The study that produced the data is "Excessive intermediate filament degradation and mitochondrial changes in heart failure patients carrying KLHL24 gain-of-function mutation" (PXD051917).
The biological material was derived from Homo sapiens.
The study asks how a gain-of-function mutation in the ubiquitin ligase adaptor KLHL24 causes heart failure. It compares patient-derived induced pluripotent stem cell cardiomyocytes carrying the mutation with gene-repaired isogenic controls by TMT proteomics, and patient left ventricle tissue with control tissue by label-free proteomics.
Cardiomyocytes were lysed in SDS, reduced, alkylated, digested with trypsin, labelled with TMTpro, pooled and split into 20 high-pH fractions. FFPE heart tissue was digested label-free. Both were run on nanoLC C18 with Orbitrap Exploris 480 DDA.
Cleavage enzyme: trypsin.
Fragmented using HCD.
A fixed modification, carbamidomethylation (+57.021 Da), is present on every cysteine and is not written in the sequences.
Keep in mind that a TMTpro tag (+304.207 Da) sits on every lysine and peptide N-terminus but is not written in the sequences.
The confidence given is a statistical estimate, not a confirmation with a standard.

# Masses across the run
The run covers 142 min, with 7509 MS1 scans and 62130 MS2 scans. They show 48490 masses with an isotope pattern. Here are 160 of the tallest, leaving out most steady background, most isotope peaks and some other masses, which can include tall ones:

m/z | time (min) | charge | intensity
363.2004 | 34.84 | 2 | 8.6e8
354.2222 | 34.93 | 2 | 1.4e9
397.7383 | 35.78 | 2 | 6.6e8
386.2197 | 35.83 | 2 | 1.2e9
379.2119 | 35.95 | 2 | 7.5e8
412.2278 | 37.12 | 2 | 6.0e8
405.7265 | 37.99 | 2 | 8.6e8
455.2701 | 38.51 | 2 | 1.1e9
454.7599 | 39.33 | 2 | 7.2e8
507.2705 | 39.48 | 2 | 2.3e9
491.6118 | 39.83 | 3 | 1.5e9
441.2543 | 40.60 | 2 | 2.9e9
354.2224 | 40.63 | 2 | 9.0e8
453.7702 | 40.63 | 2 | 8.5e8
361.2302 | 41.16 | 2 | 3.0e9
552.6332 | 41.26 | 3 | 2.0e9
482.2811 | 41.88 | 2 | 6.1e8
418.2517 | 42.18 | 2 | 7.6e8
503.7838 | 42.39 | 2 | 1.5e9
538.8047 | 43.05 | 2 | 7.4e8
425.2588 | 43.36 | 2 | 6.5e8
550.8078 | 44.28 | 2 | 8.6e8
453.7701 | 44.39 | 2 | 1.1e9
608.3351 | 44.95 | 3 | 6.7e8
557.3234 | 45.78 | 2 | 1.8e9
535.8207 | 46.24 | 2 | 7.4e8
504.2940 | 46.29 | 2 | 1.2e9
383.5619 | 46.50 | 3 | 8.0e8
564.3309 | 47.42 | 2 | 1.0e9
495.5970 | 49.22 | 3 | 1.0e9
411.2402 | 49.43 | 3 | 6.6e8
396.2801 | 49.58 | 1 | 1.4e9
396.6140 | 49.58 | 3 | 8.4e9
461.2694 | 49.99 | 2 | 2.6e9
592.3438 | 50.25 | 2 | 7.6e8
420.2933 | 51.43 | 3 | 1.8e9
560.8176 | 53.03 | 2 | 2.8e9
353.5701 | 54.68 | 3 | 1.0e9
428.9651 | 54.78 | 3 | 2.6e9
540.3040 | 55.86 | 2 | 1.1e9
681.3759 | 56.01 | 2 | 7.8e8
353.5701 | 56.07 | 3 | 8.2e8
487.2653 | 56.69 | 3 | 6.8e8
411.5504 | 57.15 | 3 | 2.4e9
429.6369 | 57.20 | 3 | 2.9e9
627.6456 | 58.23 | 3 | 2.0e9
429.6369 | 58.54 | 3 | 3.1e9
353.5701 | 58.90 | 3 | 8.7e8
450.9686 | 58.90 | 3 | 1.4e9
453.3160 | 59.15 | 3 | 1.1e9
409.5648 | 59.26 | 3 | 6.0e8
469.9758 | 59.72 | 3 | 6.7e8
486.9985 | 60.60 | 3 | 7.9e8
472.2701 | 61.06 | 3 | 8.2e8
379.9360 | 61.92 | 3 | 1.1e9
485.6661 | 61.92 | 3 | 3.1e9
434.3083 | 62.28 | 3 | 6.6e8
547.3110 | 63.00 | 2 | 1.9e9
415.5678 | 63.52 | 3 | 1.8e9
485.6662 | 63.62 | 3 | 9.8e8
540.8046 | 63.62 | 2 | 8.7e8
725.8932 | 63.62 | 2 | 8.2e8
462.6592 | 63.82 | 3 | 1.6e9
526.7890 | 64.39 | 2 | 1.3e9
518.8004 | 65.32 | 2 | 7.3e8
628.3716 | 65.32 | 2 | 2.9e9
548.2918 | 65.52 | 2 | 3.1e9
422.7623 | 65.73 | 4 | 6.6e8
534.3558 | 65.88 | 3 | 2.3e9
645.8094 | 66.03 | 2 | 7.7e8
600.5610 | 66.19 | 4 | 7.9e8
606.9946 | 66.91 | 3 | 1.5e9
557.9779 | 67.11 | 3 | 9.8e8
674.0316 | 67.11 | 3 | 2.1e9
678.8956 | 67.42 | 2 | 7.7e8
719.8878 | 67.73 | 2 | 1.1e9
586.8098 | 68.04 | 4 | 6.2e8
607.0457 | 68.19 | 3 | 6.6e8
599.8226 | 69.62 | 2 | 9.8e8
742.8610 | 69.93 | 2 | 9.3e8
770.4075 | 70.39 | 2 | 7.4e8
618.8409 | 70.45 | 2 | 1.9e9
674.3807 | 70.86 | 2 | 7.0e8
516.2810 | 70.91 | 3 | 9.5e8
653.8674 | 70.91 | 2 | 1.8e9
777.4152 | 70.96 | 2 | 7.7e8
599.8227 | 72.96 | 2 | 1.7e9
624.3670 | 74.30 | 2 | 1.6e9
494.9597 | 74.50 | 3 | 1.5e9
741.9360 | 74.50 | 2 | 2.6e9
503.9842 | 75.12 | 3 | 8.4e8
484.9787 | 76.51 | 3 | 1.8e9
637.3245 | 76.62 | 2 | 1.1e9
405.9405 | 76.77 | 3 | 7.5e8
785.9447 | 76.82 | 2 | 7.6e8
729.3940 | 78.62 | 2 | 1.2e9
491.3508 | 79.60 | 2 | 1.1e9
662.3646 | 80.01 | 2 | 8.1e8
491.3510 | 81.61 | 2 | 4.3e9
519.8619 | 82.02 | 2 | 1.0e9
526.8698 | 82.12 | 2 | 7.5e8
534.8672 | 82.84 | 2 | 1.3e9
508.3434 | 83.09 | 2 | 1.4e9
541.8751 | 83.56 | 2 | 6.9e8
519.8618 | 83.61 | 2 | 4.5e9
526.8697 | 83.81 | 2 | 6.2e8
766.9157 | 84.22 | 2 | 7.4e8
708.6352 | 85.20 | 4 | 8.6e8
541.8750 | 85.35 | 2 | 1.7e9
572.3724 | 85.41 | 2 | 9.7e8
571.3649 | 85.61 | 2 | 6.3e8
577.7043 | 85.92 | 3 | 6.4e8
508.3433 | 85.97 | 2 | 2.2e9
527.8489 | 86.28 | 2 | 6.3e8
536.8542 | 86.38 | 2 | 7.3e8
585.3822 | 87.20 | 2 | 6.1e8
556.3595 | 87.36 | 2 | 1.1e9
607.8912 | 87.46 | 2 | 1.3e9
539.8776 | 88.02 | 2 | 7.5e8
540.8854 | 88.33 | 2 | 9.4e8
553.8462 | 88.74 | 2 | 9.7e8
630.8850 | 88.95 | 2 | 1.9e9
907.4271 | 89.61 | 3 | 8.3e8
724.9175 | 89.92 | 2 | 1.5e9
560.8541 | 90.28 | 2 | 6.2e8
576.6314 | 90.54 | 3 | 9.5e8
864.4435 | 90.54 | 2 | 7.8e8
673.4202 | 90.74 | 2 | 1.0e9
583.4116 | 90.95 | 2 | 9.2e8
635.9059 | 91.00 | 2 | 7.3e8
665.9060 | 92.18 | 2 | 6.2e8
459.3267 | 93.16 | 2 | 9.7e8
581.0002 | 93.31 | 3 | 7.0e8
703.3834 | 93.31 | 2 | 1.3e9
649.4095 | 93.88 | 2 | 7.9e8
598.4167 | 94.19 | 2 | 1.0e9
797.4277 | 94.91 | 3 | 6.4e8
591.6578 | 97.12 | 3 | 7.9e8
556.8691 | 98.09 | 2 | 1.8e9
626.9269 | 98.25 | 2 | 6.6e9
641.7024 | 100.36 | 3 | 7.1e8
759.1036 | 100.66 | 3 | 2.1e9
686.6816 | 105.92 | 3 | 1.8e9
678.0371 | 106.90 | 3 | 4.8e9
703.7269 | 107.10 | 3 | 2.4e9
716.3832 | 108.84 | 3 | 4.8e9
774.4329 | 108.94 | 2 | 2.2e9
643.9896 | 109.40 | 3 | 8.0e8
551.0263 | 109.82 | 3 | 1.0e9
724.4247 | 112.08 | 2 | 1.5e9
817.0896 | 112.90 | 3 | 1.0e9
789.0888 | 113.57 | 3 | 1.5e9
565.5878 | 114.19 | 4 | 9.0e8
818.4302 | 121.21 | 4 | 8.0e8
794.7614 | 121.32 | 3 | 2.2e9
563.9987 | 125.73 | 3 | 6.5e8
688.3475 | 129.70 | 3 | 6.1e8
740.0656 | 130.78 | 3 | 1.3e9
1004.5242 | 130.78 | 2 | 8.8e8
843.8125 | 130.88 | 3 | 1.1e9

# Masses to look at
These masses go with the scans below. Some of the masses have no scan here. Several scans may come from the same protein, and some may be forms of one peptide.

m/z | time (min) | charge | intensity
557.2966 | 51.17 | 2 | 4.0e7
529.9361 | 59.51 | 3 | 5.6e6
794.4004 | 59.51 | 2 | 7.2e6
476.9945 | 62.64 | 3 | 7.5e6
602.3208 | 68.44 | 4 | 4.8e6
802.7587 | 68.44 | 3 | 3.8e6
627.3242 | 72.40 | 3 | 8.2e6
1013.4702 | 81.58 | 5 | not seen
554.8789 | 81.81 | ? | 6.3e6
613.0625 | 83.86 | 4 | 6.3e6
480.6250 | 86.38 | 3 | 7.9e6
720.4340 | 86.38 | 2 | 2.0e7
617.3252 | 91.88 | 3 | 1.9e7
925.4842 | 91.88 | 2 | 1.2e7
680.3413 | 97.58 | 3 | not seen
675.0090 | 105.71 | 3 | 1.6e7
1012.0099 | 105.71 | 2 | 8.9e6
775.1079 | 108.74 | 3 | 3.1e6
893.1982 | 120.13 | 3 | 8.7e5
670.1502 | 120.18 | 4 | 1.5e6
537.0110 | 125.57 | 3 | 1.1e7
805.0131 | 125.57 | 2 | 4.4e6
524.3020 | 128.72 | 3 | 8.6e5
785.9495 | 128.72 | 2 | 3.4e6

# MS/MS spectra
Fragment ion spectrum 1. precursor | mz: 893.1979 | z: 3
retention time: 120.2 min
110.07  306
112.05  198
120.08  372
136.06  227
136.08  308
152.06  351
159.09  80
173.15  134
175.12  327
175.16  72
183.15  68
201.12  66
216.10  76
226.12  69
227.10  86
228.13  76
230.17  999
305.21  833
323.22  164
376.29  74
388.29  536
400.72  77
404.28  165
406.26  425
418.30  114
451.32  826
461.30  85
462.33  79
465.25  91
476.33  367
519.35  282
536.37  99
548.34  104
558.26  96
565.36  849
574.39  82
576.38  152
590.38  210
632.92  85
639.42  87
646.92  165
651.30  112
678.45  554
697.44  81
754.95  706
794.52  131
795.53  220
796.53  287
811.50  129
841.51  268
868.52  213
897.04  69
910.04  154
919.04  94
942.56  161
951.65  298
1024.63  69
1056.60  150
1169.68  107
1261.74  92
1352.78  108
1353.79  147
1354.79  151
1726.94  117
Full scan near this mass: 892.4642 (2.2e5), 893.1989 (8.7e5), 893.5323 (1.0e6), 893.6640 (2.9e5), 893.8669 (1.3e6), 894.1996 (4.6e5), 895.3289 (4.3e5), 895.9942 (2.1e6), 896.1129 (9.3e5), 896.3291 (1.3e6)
Annotation: y2 at 565.36, tag ion at 305.21, y1 at 451.32, b8^2 at 754.95, y3 at 678.45, b1 at 406.26, b3^2 at 476.33, imm. Y at 136.08, b3 at 951.65, b2 at 519.35, y4 at 841.51, b10^2 at 868.52, b5^2 at 590.38, b6^2 at 646.92, y5 at 942.56, b11-H2O^2 at 910.04, y6 at 1056.60, b9^2 at 811.50, y12 at 1726.94, y7 at 1169.68, y2-NH3 at 548.34, int. PMLTD at 558.26, b11^2 at 919.04, b7^2 at 697.44, int. LN at 228.13, int. NT at 216.10
Assignment: TIKPMLTDLNTYLNK (confidence 0.99)

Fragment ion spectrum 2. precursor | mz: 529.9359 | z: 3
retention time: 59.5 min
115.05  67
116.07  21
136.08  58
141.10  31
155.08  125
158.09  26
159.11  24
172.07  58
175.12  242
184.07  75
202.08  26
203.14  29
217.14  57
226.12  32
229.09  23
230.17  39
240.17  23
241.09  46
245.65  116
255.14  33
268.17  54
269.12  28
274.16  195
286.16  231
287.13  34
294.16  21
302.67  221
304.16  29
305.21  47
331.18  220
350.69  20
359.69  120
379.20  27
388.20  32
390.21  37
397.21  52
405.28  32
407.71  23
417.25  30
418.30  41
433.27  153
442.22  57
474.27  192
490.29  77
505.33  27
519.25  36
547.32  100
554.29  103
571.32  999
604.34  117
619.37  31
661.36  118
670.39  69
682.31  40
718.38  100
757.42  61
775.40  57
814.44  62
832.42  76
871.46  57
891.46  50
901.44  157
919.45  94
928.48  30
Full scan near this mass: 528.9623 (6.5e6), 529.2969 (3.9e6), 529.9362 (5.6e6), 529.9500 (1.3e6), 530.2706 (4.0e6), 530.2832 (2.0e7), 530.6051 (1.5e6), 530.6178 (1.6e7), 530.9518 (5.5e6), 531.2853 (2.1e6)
Annotation: y1 at 175.12, imm. Y at 136.08, tag ion at 305.21, b1 at 418.30, y5 at 682.31, y3 at 390.21, y4 at 519.25, b3 at 619.37, b2 at 505.33, y1-NH3 at 158.09
Assignment: LSNTGEYESQR (confidence 0.90)
Looks chimeric with: QGGGGGGGSVPGIER/3 at m/z 530.28, with y2 at 304.16, y3 at 417.25, y4 at 474.27, b2 at 490.29, b3 at 547.32, y5 at 571.32, b4 at 604.34, b5 at 661.36, y6 at 670.39, b6 at 718.38, y7 at 757.42, b7 at 775.40, y8 at 814.44, b8 at 832.42, y9 at 871.46, b9 at 919.45, y10 at 928.48

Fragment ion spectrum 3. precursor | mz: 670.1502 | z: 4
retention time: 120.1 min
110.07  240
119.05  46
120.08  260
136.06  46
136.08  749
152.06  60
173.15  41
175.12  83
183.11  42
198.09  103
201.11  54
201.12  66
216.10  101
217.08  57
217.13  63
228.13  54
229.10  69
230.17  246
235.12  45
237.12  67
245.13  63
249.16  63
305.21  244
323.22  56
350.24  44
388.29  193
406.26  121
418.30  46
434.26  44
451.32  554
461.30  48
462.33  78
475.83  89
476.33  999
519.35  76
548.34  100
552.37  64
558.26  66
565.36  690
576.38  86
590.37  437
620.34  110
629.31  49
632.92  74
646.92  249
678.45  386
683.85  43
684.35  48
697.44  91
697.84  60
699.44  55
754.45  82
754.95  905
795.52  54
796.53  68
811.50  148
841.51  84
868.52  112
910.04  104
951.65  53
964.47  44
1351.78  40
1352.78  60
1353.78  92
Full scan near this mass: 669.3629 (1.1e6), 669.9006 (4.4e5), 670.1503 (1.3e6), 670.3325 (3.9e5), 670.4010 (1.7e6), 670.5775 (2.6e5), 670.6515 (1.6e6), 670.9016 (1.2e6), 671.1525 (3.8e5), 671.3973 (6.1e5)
The same neutral mass as scan 1, at another charge and at about the same time. The peaks in common include that scan's b7^2, b8^2, b9^2, b10^2, y1, y2, y3 and y4.
Annotation: b3^2 at 476.33, b8^2 at 754.95, imm. Y at 136.08, y2 at 565.36, y1 at 451.32, b5^2 at 590.37, y3 at 678.45, b6^2 at 646.92, tag ion at 305.21, b9^2 at 811.50, b1 at 406.26, b10^2 at 868.52, b11-H2O^2 at 910.04, int. NT-H2O at 198.09, int. NT at 216.10, y2-NH3 at 548.34, b7^2 at 697.44, y4 at 841.51, b2 at 519.35, int. PM at 229.10, int. PMLTD at 558.26, int. TD at 217.08, int. PM-CO at 201.11, int. LN at 228.13, b3 at 951.65
Assignment: TIKPMLTDLNTYLNK (confidence 0.99)

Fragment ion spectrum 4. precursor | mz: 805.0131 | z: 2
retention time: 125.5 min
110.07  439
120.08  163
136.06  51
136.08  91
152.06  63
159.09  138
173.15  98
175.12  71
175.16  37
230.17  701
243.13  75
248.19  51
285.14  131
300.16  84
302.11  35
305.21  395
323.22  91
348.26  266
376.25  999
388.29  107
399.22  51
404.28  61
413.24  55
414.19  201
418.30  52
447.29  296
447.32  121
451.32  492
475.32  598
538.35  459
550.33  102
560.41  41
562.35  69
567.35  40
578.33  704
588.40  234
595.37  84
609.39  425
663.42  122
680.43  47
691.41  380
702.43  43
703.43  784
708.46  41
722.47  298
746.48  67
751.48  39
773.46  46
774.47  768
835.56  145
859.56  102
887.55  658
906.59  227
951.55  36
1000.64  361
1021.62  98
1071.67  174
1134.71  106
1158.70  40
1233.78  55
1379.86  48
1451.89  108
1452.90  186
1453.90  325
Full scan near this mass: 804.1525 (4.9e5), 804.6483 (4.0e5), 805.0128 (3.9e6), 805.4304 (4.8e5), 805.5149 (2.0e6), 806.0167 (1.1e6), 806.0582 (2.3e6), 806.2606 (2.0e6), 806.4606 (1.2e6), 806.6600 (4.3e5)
Annotation: b1 at 376.25, b4 at 703.43, b5 at 774.47, b6 at 887.55, b2 at 475.32, y1 at 451.32, y2 at 538.35, y3 at 609.39, tag ion at 305.21, b7 at 1000.64, y4 at 722.47, a1 at 348.26, b3 at 588.40, y6 at 906.59, b8 at 1071.67, y5 at 835.56, a2 at 447.32, y8 at 1134.71, a6 at 859.56, y7 at 1021.62, int. LDA at 300.16, a5 at 746.48, int. LDAL at 413.24, y9 at 1233.78, int. VLDA at 399.22, a3 at 560.41, b9 at 1158.70
Assignment: AVLDALLASK (confidence 0.99)

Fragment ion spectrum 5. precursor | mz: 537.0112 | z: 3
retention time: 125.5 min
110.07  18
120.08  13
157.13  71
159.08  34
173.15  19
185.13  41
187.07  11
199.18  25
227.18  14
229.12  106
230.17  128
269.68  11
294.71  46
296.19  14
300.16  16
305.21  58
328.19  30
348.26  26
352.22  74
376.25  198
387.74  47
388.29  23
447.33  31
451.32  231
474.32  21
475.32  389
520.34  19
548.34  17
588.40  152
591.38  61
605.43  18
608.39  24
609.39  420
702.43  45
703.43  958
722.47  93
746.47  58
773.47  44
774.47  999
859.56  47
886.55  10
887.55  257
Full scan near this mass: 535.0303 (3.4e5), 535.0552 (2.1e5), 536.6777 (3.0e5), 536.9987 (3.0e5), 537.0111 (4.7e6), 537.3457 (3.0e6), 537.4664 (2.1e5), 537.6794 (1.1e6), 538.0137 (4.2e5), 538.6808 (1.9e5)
The same neutral mass as scan 4, in a different charge state and at about the same time. Recurring here: that scan's b2, b3, b4, b5, b6, y1, y3 and y4.
Annotation: b5 at 774.47, b4 at 703.43, y3 at 609.39, b2 at 475.32, b6 at 887.55, y1 at 451.32, b1 at 376.25, b3 at 588.40, int. LD at 229.12, y4 at 722.47, int. AL-CO at 157.13, y3-H2O at 591.38, tag ion at 305.21, a5 at 746.47, a6 at 859.56, int. AL at 185.13, int. AS at 159.08, a2 at 447.33, int. VLD at 328.19, a1 at 348.26, int. LL-CO at 199.18, y9-H2O^2 at 608.39, y2-H2O at 520.34, int. LDA at 300.16, int. LL at 227.18, y3-H2O^2 at 296.19, int. DA at 187.07, y2^2 at 269.68
Assignment: AVLDALLASK (confidence 0.99)

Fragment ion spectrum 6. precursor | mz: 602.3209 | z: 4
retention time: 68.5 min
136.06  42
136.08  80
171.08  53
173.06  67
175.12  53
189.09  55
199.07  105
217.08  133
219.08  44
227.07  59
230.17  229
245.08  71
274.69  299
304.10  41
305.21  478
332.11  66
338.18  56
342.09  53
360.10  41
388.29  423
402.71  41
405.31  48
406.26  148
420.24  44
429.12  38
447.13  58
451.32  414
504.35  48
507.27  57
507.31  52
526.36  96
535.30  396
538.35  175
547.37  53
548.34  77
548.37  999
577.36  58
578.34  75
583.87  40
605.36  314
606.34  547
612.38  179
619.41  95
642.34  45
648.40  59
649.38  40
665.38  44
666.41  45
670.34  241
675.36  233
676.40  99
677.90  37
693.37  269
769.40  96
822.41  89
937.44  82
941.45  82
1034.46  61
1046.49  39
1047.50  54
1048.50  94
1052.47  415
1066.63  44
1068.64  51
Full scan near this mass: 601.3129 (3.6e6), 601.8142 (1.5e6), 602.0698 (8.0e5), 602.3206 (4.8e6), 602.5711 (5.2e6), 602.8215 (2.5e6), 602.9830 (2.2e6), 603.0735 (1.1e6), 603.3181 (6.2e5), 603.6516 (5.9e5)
Annotation: y2 at 548.37, b3 at 606.34, tag ion at 305.21, b7 at 1052.47, y1 at 451.32, b2 at 535.30, int. GDK at 605.36, y2^2 at 274.69, b4 at 693.37, b4-H2O at 675.36, y6^2 at 612.38, b1 at 406.26, int. SE at 217.08, int. SE-H2O at 199.07, y4^2 at 526.36, y3 at 619.41, b5 at 822.41, b6 at 937.44, int. DK at 548.34, a3 at 578.34, int. ED at 245.08, int. GD at 173.06, int. SED at 332.11, b7-H2O at 1034.46, int. ED-H2O at 227.07, int. SEDD at 447.13, int. SE-CO at 189.09, int. EDD-H2O at 342.09, a2 at 507.31, int. KA at 504.35, a4 at 665.38, int. DMG at 304.10, int. EDD at 360.10, y5^2 at 583.87, y7^2 at 677.90
Assignment: TEASEDDMGDKAPK (confidence 0.99)

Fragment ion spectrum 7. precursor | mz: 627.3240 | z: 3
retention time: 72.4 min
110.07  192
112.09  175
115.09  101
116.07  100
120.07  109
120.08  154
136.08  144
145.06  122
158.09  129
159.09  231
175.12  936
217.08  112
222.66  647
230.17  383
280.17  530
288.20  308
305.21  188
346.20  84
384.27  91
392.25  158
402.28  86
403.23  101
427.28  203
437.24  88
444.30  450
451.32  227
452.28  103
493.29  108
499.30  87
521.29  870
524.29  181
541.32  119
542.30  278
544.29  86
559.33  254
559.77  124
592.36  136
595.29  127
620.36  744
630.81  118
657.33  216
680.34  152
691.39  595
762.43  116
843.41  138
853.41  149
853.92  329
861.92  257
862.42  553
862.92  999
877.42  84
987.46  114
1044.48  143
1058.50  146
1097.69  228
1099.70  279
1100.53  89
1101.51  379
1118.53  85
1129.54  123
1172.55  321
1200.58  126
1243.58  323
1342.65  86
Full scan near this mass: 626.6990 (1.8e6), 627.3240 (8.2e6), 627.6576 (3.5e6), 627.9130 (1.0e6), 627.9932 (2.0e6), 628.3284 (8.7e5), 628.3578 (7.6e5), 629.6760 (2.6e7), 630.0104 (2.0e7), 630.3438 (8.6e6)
Annotation: y1 at 175.12, b2 at 521.29, b3 at 620.36, y3^2 at 222.66, b4 at 691.39, y4^2 at 280.17, y3 at 444.30, y10-NH3 at 1101.51, y12-NH3 at 1243.58, y11-NH3 at 1172.55, y2 at 288.20, y4-NH3 at 542.30, y4 at 559.33, imm. W at 159.09, y5-NH3 at 657.33, y3-NH3 at 427.28, tag ion at 305.21, imm. R-NH3 at 112.09, b1 at 392.25, y13^2 at 680.34, y9-NH3 at 1044.48, y6-NH3 at 843.41, a3 at 592.36, y1-NH3 at 158.09, y11^2 at 595.29, y10^2 at 559.77, int. GS at 145.06, y4-H2O at 541.32, y12^2 at 630.81, b5 at 762.43, y8-NH3 at 987.46, a2 at 493.29, y10-H2O at 1100.53, y13-NH3 at 1342.65, y10 at 1118.53
Assignment: SEVAAGGGSWDDRLR (confidence 0.99)

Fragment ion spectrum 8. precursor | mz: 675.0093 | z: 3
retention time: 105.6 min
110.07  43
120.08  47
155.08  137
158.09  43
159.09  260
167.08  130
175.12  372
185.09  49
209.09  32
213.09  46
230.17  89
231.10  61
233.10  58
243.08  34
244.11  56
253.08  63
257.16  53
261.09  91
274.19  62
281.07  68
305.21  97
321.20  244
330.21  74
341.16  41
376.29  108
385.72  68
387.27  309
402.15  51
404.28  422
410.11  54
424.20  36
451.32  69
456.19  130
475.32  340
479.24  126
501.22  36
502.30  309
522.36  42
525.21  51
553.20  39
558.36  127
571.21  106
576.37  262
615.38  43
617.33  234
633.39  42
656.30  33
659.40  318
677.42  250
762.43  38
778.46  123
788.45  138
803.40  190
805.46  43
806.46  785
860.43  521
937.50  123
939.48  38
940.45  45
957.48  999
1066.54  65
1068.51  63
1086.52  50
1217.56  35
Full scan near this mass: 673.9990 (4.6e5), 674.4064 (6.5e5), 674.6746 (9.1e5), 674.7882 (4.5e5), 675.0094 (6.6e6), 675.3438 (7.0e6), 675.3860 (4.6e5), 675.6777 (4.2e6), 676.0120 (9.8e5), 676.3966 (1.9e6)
Annotation: y8 at 957.48, b5 at 806.46, y7 at 860.43, b1 at 404.28, y1 at 175.12, b2 at 475.32, b4-H2O at 659.40, y3 at 387.27, y4 at 502.30, b3 at 576.37, imm. W at 159.09, b4 at 677.42, y5 at 617.33, y6 at 803.40, b5-H2O at 788.45, int. PG at 155.08, int. PGWD at 456.19, b3-H2O at 558.36, y8^2 at 479.24, a5 at 778.46, b6 at 937.50, a1 at 376.29, int. PGWDD at 571.21, tag ion at 305.21, int. EM at 261.09, b7 at 1066.54, y9-H2O at 1068.51, y2 at 274.19, int. TE at 231.10, int. EM-CO at 233.10, int. GW at 244.11, y2-NH3 at 257.16, y9 at 1086.52, int. TE-H2O at 213.09, y8-NH3 at 940.45, y1-NH3 at 158.09, int. PGW at 341.16, y10 at 1217.56, int. EM-H2O at 243.08
Assignment: VATTEMEPGWDDLVR (confidence 0.99)

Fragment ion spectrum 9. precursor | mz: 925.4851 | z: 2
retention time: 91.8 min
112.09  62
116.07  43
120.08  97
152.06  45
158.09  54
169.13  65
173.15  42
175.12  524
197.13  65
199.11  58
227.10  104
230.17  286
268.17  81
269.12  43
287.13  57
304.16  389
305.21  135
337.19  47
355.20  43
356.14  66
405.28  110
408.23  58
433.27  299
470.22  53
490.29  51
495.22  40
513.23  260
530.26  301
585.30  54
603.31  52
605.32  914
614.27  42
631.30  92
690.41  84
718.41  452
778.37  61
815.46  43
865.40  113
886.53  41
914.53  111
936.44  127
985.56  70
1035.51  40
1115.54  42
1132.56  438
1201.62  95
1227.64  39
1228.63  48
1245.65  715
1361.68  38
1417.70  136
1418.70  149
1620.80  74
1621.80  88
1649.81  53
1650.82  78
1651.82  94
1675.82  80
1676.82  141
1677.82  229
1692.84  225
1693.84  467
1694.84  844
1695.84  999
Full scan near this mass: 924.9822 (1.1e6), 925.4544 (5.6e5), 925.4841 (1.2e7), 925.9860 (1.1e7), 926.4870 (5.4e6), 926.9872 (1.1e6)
Annotation: b3 at 605.32, y11 at 1245.65, y1 at 175.12, b4 at 718.41, y10 at 1132.56, y2 at 304.16, y4 at 530.26, b1 at 433.27, y4-NH3 at 513.23, y13 iso1 at 1418.70, y13 at 1417.70, tag ion at 305.21, y8 at 936.44, y7 at 865.40, b6 at 914.53, a1 at 405.28, int. PE at 227.10, imm. F at 120.08, y5 at 631.30, a4 at 690.41, int. PVA at 268.17, b7 at 985.56, int. PEE at 356.14, int. PV-CO at 169.13, int. PV at 197.13, imm. R-NH3 at 112.09, y6 at 778.37, int. TP at 199.11, y2-NH3 at 287.13, y1-NH3 at 158.09, int. PVASFT at 603.31, b2 at 490.29, y11-H2O iso1 at 1228.63, int. PVAS at 355.20, b5 at 815.46, y10-NH3 at 1115.54, y5-NH3 at 614.27, a6 at 886.53, y9 at 1035.51, y11-H2O at 1227.64
Assignment: QGDLPVASFTPEER (confidence 0.99)

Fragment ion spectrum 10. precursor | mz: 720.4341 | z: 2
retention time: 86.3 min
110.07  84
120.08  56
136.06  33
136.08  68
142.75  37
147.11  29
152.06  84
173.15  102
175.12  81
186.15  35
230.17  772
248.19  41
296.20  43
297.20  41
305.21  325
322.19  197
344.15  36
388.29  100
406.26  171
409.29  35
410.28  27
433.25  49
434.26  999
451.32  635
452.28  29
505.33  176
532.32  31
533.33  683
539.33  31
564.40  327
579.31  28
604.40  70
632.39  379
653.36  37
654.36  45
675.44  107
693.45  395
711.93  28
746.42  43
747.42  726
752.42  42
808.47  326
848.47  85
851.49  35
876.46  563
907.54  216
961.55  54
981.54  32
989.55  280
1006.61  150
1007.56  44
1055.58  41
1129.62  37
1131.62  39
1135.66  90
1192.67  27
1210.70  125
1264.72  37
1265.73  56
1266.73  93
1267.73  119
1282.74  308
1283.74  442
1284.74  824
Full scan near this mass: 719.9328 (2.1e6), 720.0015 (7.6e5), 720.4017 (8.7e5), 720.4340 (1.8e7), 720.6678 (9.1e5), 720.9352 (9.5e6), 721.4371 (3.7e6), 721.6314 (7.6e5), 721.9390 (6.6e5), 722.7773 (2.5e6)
Annotation: b1 at 434.26, b4 at 747.42, b2 at 533.33, y1 at 451.32, b5 at 876.46, y3 at 693.45, b3 at 632.39, y2 at 564.40, y4 at 808.47, tag ion at 305.21, b6 at 989.55, y5 at 907.54, a2 at 505.33, a1 at 406.26, y6 at 1006.61, y3-H2O at 675.44, a5 at 848.47, a3 at 604.40, a6 at 961.55, int. VDE at 344.15
Assignment: EVVDELK (confidence 0.99)

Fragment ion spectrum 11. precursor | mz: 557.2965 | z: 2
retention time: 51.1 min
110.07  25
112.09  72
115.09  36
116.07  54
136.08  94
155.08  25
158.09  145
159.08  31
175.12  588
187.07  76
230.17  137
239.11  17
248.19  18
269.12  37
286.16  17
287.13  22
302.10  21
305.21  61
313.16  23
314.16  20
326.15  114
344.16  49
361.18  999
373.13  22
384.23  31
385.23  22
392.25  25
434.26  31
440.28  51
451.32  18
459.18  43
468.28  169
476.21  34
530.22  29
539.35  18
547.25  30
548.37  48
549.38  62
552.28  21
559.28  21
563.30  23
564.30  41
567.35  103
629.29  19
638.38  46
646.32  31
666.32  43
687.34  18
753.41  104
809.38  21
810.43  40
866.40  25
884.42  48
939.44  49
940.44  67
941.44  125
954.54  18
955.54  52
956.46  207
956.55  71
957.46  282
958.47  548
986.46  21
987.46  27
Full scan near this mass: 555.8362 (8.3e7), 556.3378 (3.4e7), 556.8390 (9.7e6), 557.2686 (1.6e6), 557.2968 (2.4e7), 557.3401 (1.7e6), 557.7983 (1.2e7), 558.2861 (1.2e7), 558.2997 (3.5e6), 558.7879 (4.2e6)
Annotation: y3 at 361.18, y1 at 175.12, b1 at 468.28, y1-NH3 at 158.09, b4 at 753.41, b2 at 567.35, imm. Y at 136.08, int. AD at 187.07, imm. R-NH3 at 112.09, tag ion at 305.21, a1 at 440.28, y3-NH3 at 344.16, b3 at 638.38, y4-NH3 at 459.18, b5 at 810.43, y4 at 476.21, int. AD-CO at 159.08, y6 at 646.32, y5 at 547.25, y5-NH3 at 530.22, int. ADGE at 373.13, y2-NH3 at 287.13, int. DGE at 302.10, y6-NH3 at 629.29, a2 at 539.35
Assignment: YVADGER (confidence 0.99)

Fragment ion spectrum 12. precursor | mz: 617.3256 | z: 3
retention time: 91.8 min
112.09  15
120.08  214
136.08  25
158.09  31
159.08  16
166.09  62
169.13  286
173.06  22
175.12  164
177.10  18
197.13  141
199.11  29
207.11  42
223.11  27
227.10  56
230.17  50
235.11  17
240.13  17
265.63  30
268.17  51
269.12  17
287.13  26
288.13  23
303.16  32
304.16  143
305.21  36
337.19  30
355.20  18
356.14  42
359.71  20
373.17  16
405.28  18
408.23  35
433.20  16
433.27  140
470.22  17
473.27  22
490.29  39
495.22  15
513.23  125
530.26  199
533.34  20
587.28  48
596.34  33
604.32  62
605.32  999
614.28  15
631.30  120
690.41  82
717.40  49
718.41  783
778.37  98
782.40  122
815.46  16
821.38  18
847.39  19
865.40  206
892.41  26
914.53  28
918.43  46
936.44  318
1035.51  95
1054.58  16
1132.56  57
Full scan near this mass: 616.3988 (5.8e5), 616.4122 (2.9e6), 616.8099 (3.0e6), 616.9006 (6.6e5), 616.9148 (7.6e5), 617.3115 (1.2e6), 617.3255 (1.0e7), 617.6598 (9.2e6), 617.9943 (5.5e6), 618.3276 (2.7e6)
Same neutral mass as scan 9, in a different charge state and at about the same time. Shared peaks include that scan's y2, y4, y5, y6, y7, y8, y9 and y10.
Annotation: b3 at 605.32, b4 at 718.41, y8 at 936.44, int. PV-CO at 169.13, imm. F at 120.08, y7 at 865.40, y4 at 530.26, y1 at 175.12, y2 at 304.16, int. PV at 197.13, b1 at 433.27, y4-NH3 at 513.23, y5 at 631.30, y6 at 778.37, y9 at 1035.51, a4 at 690.41, y10 at 1132.56, int. PE at 227.10, int. PVA at 268.17, y8-H2O at 918.43, int. PEE at 356.14, int. SF-CO at 207.11, b2 at 490.29, tag ion at 305.21, y1-NH3 at 158.09, y4^2 at 265.63, int. TP at 199.11, b6 at 914.53, y2-NH3 at 287.13, b2-NH3 at 473.27, int. GD at 173.06, y7-H2O at 847.39, a1 at 405.28, int. PVAS at 355.20, int. SF at 235.11, b8-H2O at 1054.58, b5 at 815.46, int. AS at 159.08, y3 at 433.20, y5-NH3 at 614.28, imm. R-NH3 at 112.09
Assignment: QGDLPVASFTPEER (confidence 0.99)

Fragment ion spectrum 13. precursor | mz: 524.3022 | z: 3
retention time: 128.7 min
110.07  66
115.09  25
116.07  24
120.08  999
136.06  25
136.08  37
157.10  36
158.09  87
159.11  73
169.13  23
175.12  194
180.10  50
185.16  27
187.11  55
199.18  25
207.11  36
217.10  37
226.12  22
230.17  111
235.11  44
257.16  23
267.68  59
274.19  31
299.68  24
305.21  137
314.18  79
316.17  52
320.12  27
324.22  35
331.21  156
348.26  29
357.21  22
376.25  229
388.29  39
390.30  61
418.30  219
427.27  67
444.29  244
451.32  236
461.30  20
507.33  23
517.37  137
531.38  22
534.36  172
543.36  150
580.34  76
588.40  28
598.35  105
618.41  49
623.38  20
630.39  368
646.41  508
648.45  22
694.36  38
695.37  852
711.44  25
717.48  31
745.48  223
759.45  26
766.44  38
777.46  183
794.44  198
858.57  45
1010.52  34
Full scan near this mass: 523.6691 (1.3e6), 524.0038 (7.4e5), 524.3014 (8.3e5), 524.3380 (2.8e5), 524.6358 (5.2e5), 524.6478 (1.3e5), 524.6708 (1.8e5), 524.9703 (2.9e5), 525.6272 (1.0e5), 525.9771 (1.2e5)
Annotation: imm. F at 120.08, b4 at 695.37, y6 at 630.39, y4 at 444.29, b1 at 376.25, b5 at 794.44, y1 at 175.12, y7 at 777.46, y3 at 331.21, y5 at 543.36, tag ion at 305.21, y1-NH3 at 158.09, y3-NH3 at 314.18, b3 at 580.34, int. SV-CO at 159.11, y4-NH3 at 427.27, int. SV at 187.11, int. FS at 235.11, a5 at 766.44, int. FS-H2O at 217.10, int. FS-CO at 207.11, int. GV at 157.10, b7-H2O at 1010.52, y2 at 274.19, a1 at 348.26, int. FGD at 320.12, y7-H2O at 759.45, y2-NH3 at 257.16, int. SVIG at 357.21
Assignment: AFGDVFSVIGVR (confidence 0.99)
Looks chimeric with: IVEVLLM(ox)K/3 at m/z 523.67, with y1 at 451.32, b2 at 517.37, y2 at 598.35, b3 at 646.41, y3 at 711.44, b4 at 745.48, b5 at 858.57

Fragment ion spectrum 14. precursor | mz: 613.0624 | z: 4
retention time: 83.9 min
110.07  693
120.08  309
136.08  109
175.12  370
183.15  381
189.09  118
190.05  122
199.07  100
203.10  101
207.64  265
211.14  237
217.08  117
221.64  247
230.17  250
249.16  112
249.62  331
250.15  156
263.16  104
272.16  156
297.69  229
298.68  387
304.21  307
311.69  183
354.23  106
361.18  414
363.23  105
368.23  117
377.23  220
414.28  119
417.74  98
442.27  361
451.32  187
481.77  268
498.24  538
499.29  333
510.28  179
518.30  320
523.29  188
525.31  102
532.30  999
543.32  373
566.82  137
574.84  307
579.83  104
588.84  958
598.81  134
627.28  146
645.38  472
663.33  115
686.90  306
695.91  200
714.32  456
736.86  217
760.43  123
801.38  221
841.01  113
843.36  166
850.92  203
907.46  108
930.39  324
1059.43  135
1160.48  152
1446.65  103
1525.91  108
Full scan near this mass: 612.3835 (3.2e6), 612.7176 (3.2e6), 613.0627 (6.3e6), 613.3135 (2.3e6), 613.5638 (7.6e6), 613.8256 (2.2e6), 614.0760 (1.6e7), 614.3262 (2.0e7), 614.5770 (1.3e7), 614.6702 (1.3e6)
Annotation: b6^2 at 532.30, b7^2 at 588.84, imm. H at 110.07, y4 at 498.24, b8^2 at 645.38, y6 at 714.32, y3 at 361.18, y1 at 175.12, y4^2 at 249.62, y8 at 930.39, imm. F at 120.08, b9-H2O^2 at 686.90, b5^2 at 481.77, b9^2 at 695.91, b6-H2O^2 at 523.29, y7 at 843.36, y10 at 1160.48, y5 at 627.28, y9 at 1059.43, b10^2 at 760.43, int. ES-CO at 189.09, int. ES at 217.08, b7-H2O^2 at 579.83, int. ES-H2O at 199.07, b4^2 at 417.74
Assignment: RPEFQTLLTESESEHGER (confidence 0.98)

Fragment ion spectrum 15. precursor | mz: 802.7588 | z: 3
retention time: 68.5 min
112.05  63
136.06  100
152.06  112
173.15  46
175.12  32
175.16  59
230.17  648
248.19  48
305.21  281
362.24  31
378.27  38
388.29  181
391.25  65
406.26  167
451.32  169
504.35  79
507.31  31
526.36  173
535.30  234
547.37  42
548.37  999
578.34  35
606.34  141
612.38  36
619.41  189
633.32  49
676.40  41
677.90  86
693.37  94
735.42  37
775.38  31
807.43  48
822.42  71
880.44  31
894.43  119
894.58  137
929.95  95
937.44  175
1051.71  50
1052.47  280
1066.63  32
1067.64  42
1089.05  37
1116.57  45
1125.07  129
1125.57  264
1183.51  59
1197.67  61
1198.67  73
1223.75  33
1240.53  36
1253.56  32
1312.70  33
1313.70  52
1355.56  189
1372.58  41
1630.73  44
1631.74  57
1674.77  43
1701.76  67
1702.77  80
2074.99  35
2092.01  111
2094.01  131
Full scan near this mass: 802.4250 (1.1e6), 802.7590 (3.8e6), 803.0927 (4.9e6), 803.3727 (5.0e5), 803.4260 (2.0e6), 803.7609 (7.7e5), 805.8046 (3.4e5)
Same neutral mass as scan 6, in a different charge state and at about the same time. Shared peaks include scan 6's b6, b7, y1, y2, y3, y4^2, y6^2 and y7^2.
Annotation: y2 at 548.37, tag ion at 305.21, b7 at 1052.47, b2 at 535.30, y3 at 619.41, b10 at 1355.56, b6 at 937.44, y4^2 at 526.36, y1 at 451.32, b1 at 406.26, b3 at 606.34, b11^2 at 894.43, b12^2 at 929.95, b4 at 693.37, y7^2 at 677.90, int. KA at 504.35, b5 at 822.42, b8 at 1183.51, y4 at 1051.71, int. GDKA at 676.40, a1 at 378.27, y8^2 at 735.42, b9 at 1240.53, y6^2 at 612.38, a3 at 578.34, y6 at 1223.75, a2 at 507.31
Assignment: TEASEDDMGDKAPK (confidence 0.99)

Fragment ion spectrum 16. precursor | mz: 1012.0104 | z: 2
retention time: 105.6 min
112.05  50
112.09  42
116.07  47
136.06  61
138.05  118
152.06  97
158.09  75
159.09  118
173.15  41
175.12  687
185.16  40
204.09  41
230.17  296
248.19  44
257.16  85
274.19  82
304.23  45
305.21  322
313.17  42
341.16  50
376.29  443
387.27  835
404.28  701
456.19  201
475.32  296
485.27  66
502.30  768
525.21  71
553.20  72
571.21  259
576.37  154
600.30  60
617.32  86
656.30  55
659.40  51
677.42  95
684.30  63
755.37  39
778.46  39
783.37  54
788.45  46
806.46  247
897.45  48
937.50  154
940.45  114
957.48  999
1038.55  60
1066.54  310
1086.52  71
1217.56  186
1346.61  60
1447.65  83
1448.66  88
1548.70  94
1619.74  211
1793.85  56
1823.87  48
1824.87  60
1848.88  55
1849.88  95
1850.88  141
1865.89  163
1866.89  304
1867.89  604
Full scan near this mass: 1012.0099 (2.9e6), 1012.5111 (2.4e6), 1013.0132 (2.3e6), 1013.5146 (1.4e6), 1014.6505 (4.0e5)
The same neutral mass as scan 8, at another charge and at about the same time. Recurring here: scan 8's y1, y2, y3, y4, y5, y8, y9 and y10.
Annotation: y8 at 957.48, y3 at 387.27, y4 at 502.30, b1 at 404.28, y1 at 175.12, a1 at 376.29, tag ion at 305.21, b7 at 1066.54, b2 at 475.32, int. PGWDD at 571.21, b5 at 806.46, y14 at 1619.74, int. PGWD at 456.19, y10 at 1217.56, b3 at 576.37, b6 at 937.50, imm. W at 159.09, y8-NH3 at 940.45, b4 at 677.42, y13 at 1548.70, y12 iso1 at 1448.66, y5 at 617.32, y2-NH3 at 257.16, y12 at 1447.65, y2 at 274.19, y1-NH3 at 158.09, y9 at 1086.52, y4-NH3 at 485.27, int. PGWDDL at 684.30, y5-NH3 at 600.30, a7 at 1038.55, y11 at 1346.61, b4-H2O at 659.40, int. PGW at 341.16, b5-H2O at 788.45, imm. R-NH3 at 112.09, a5 at 778.46
Assignment: VATTEMEPGWDDLVR (confidence 0.99)

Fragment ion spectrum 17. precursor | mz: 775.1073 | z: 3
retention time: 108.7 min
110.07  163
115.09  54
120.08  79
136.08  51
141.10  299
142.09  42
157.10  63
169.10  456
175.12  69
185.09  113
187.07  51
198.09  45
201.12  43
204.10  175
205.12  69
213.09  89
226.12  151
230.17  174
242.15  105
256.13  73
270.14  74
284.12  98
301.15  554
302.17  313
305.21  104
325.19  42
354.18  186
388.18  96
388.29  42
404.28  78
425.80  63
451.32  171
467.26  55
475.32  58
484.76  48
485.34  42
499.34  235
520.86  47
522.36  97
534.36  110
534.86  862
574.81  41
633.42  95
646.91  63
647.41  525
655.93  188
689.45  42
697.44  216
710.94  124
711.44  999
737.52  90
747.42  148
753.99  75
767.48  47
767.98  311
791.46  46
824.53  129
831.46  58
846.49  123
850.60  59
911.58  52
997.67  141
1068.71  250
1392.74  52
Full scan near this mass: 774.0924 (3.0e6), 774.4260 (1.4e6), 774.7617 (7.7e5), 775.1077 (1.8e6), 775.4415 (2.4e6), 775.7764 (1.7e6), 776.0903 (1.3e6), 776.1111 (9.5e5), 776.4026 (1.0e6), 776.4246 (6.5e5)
Annotation: b7^2 at 711.44, b4^2 at 534.86, y3 at 301.15, b6^2 at 647.41, int. AP at 169.10, b8^2 at 767.98, int. AP-CO at 141.10, b4 at 1068.71, b3^2 at 499.34, int. PQQ at 354.18, y2 at 204.10, int. PQ at 226.12, b3 at 997.67, b9^2 at 824.53, int. SP at 185.09, int. QI at 242.15, tag ion at 305.21, y3-NH3 at 284.12, y4 at 388.18, b1 at 737.52, imm. F at 120.08, int. SPA at 256.13, b2^2 at 425.80, int. SP-CO at 157.10, b2 at 850.60, int. PQQI at 467.26, y2-NH3 at 187.07
Assignment: KLFAPQQILQCSPAN (confidence 0.99)

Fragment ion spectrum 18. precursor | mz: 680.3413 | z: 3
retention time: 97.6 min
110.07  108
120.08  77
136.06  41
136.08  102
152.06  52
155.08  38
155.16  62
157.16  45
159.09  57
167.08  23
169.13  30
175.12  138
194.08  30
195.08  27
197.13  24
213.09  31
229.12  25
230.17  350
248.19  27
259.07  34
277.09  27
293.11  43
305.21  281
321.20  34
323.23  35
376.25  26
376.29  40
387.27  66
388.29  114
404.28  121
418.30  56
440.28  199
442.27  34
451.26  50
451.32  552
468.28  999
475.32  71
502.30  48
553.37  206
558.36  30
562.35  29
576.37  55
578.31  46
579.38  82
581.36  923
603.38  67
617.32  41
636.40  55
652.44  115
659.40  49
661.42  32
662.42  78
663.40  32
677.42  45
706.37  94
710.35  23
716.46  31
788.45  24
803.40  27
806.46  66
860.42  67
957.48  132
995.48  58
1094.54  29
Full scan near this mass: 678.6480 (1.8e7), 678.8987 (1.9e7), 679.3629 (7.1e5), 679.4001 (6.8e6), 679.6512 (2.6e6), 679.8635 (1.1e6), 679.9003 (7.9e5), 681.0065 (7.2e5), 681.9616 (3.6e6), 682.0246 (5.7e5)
Against scan 16, the neutral mass is about 16.00 Da heavier. Recurring here: that scan's b3, b4, b5, y1, y3, y4, y5 and y8.
Annotation: tag ion at 305.21, y1 at 175.12, y8 at 957.48, b1 at 404.28, b2 at 475.32, y7 at 860.42, b5 at 806.46, y3 at 387.27, imm. W at 159.09, b3 at 576.37, b4-H2O at 659.40, y4 at 502.30, b4 at 677.42, y5 at 617.32, a1 at 376.29, b3-H2O at 558.36, y6 at 803.40, b5-H2O at 788.45
Assignment: VATTEM(ox)EPGWDDLVR (confidence 0.99)

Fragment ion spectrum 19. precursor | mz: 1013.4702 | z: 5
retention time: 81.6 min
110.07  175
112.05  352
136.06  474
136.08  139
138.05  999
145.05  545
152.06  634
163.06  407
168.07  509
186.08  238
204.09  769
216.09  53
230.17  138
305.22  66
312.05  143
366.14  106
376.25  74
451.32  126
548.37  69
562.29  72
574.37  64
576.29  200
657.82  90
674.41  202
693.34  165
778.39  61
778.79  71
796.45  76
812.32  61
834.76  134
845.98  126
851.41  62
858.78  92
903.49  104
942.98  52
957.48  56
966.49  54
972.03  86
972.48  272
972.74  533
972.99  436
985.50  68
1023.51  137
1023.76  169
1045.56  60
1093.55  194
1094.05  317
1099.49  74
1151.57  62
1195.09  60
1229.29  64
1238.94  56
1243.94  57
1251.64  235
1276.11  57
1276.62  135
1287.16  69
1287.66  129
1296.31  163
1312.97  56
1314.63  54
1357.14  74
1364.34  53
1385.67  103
Annotation: none made
Assignment: no confident match

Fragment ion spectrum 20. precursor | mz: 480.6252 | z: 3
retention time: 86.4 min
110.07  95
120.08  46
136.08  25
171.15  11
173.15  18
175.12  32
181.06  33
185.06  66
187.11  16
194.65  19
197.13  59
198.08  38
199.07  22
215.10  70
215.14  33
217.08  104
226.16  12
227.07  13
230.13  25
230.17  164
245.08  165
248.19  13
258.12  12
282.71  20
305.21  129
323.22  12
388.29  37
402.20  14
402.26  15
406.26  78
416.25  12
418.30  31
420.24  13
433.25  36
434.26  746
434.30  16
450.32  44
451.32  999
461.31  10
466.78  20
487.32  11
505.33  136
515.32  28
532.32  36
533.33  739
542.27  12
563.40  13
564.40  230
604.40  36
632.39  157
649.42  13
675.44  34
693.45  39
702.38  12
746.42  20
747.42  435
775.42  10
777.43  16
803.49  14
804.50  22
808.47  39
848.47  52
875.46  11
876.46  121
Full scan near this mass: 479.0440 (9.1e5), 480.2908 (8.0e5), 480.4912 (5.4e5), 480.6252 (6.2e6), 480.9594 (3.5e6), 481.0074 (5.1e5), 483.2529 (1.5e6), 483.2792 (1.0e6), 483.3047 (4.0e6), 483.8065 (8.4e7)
The same neutral mass as scan 10, at another charge and at about the same time. Shared peaks include scan 10's b2, b3, b4, b5, y1, y2, y3 and y4.
Annotation: y1 at 451.32, b1 at 434.26, b2 at 533.33, b4 at 747.42, y2 at 564.40, int. DE at 245.08, b3 at 632.39, a2 at 505.33, tag ion at 305.21, b5 at 876.46, int. DE-CO at 217.08, a1 at 406.26, int. VD at 215.10, a5 at 848.47, y4 at 808.47, y3 at 693.45, a3 at 604.40, y3-H2O at 675.44, b2-H2O at 515.32, y2^2 at 282.71, int. VD-CO at 187.11, y1-NH3 at 434.30, int. DE-H2O at 227.07, y1^2 at 226.16
Assignment: EVVDELK (confidence 0.99)

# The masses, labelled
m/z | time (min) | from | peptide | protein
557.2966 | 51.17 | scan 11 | YVADGER | EPM2AIP1
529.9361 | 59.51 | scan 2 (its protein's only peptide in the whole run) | LSNTGEYESQR | PNKD (rests on one peptide)
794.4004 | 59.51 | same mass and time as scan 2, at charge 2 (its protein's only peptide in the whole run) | LSNTGEYESQR | PNKD (rests on one peptide)
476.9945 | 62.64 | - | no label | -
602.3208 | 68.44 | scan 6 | TEASEDDMGDKAPK | REEP2
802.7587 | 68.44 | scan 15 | TEASEDDMGDKAPK | REEP2
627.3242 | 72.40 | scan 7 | SEVAAGGGSWDDRLR | MAP1S
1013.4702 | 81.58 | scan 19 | no label | -
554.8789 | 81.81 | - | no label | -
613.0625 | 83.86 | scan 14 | RPEFQTLLTESESEHGER | EPM2AIP1
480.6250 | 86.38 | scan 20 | EVVDELK | EPM2AIP1
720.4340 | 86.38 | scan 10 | EVVDELK | EPM2AIP1
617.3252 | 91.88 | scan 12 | QGDLPVASFTPEER | EPM2AIP1
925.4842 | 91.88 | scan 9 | QGDLPVASFTPEER | EPM2AIP1
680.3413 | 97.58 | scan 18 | VATTEM(ox)EPGWDDLVR | EPM2AIP1
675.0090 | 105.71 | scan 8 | VATTEMEPGWDDLVR | EPM2AIP1
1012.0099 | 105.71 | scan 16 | VATTEMEPGWDDLVR | EPM2AIP1
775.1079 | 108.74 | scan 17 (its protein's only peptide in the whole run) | KLFAPQQILQCSPAN | TK1 (rests on one peptide)
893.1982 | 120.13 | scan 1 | TIKPMLTDLNTYLNK | PICK1
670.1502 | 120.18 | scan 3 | TIKPMLTDLNTYLNK | PICK1
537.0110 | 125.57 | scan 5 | AVLDALLASK | MAP1S
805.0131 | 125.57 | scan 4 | AVLDALLASK | MAP1S
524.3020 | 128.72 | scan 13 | AFGDVFSVIGVR | PICK1
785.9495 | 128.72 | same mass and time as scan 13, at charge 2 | AFGDVFSVIGVR | PICK1

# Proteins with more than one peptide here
- Scans 1, 3 and 13: 2 peptides of PRKCA-binding protein (PICK1, Q9NRD5). These scans cover residues 186-197 and 227-241 of its 415 residues.
- Scans 4, 5 and 7: 2 peptides of Microtubule-associated protein 1S (MAP1S, Q66K74). These scans cover residues 313-327 and 991-1000 of its 1059 residues.
- Scans 8, 9, 10, 11, 12, 14, 16, 18 and 20: 5 peptides of EPM2A-interacting protein 1 (EPM2AIP1, Q7L775). These scans cover residues 68-74, 83-96, 315-332, 439-445 and 586-600 of its 607 residues.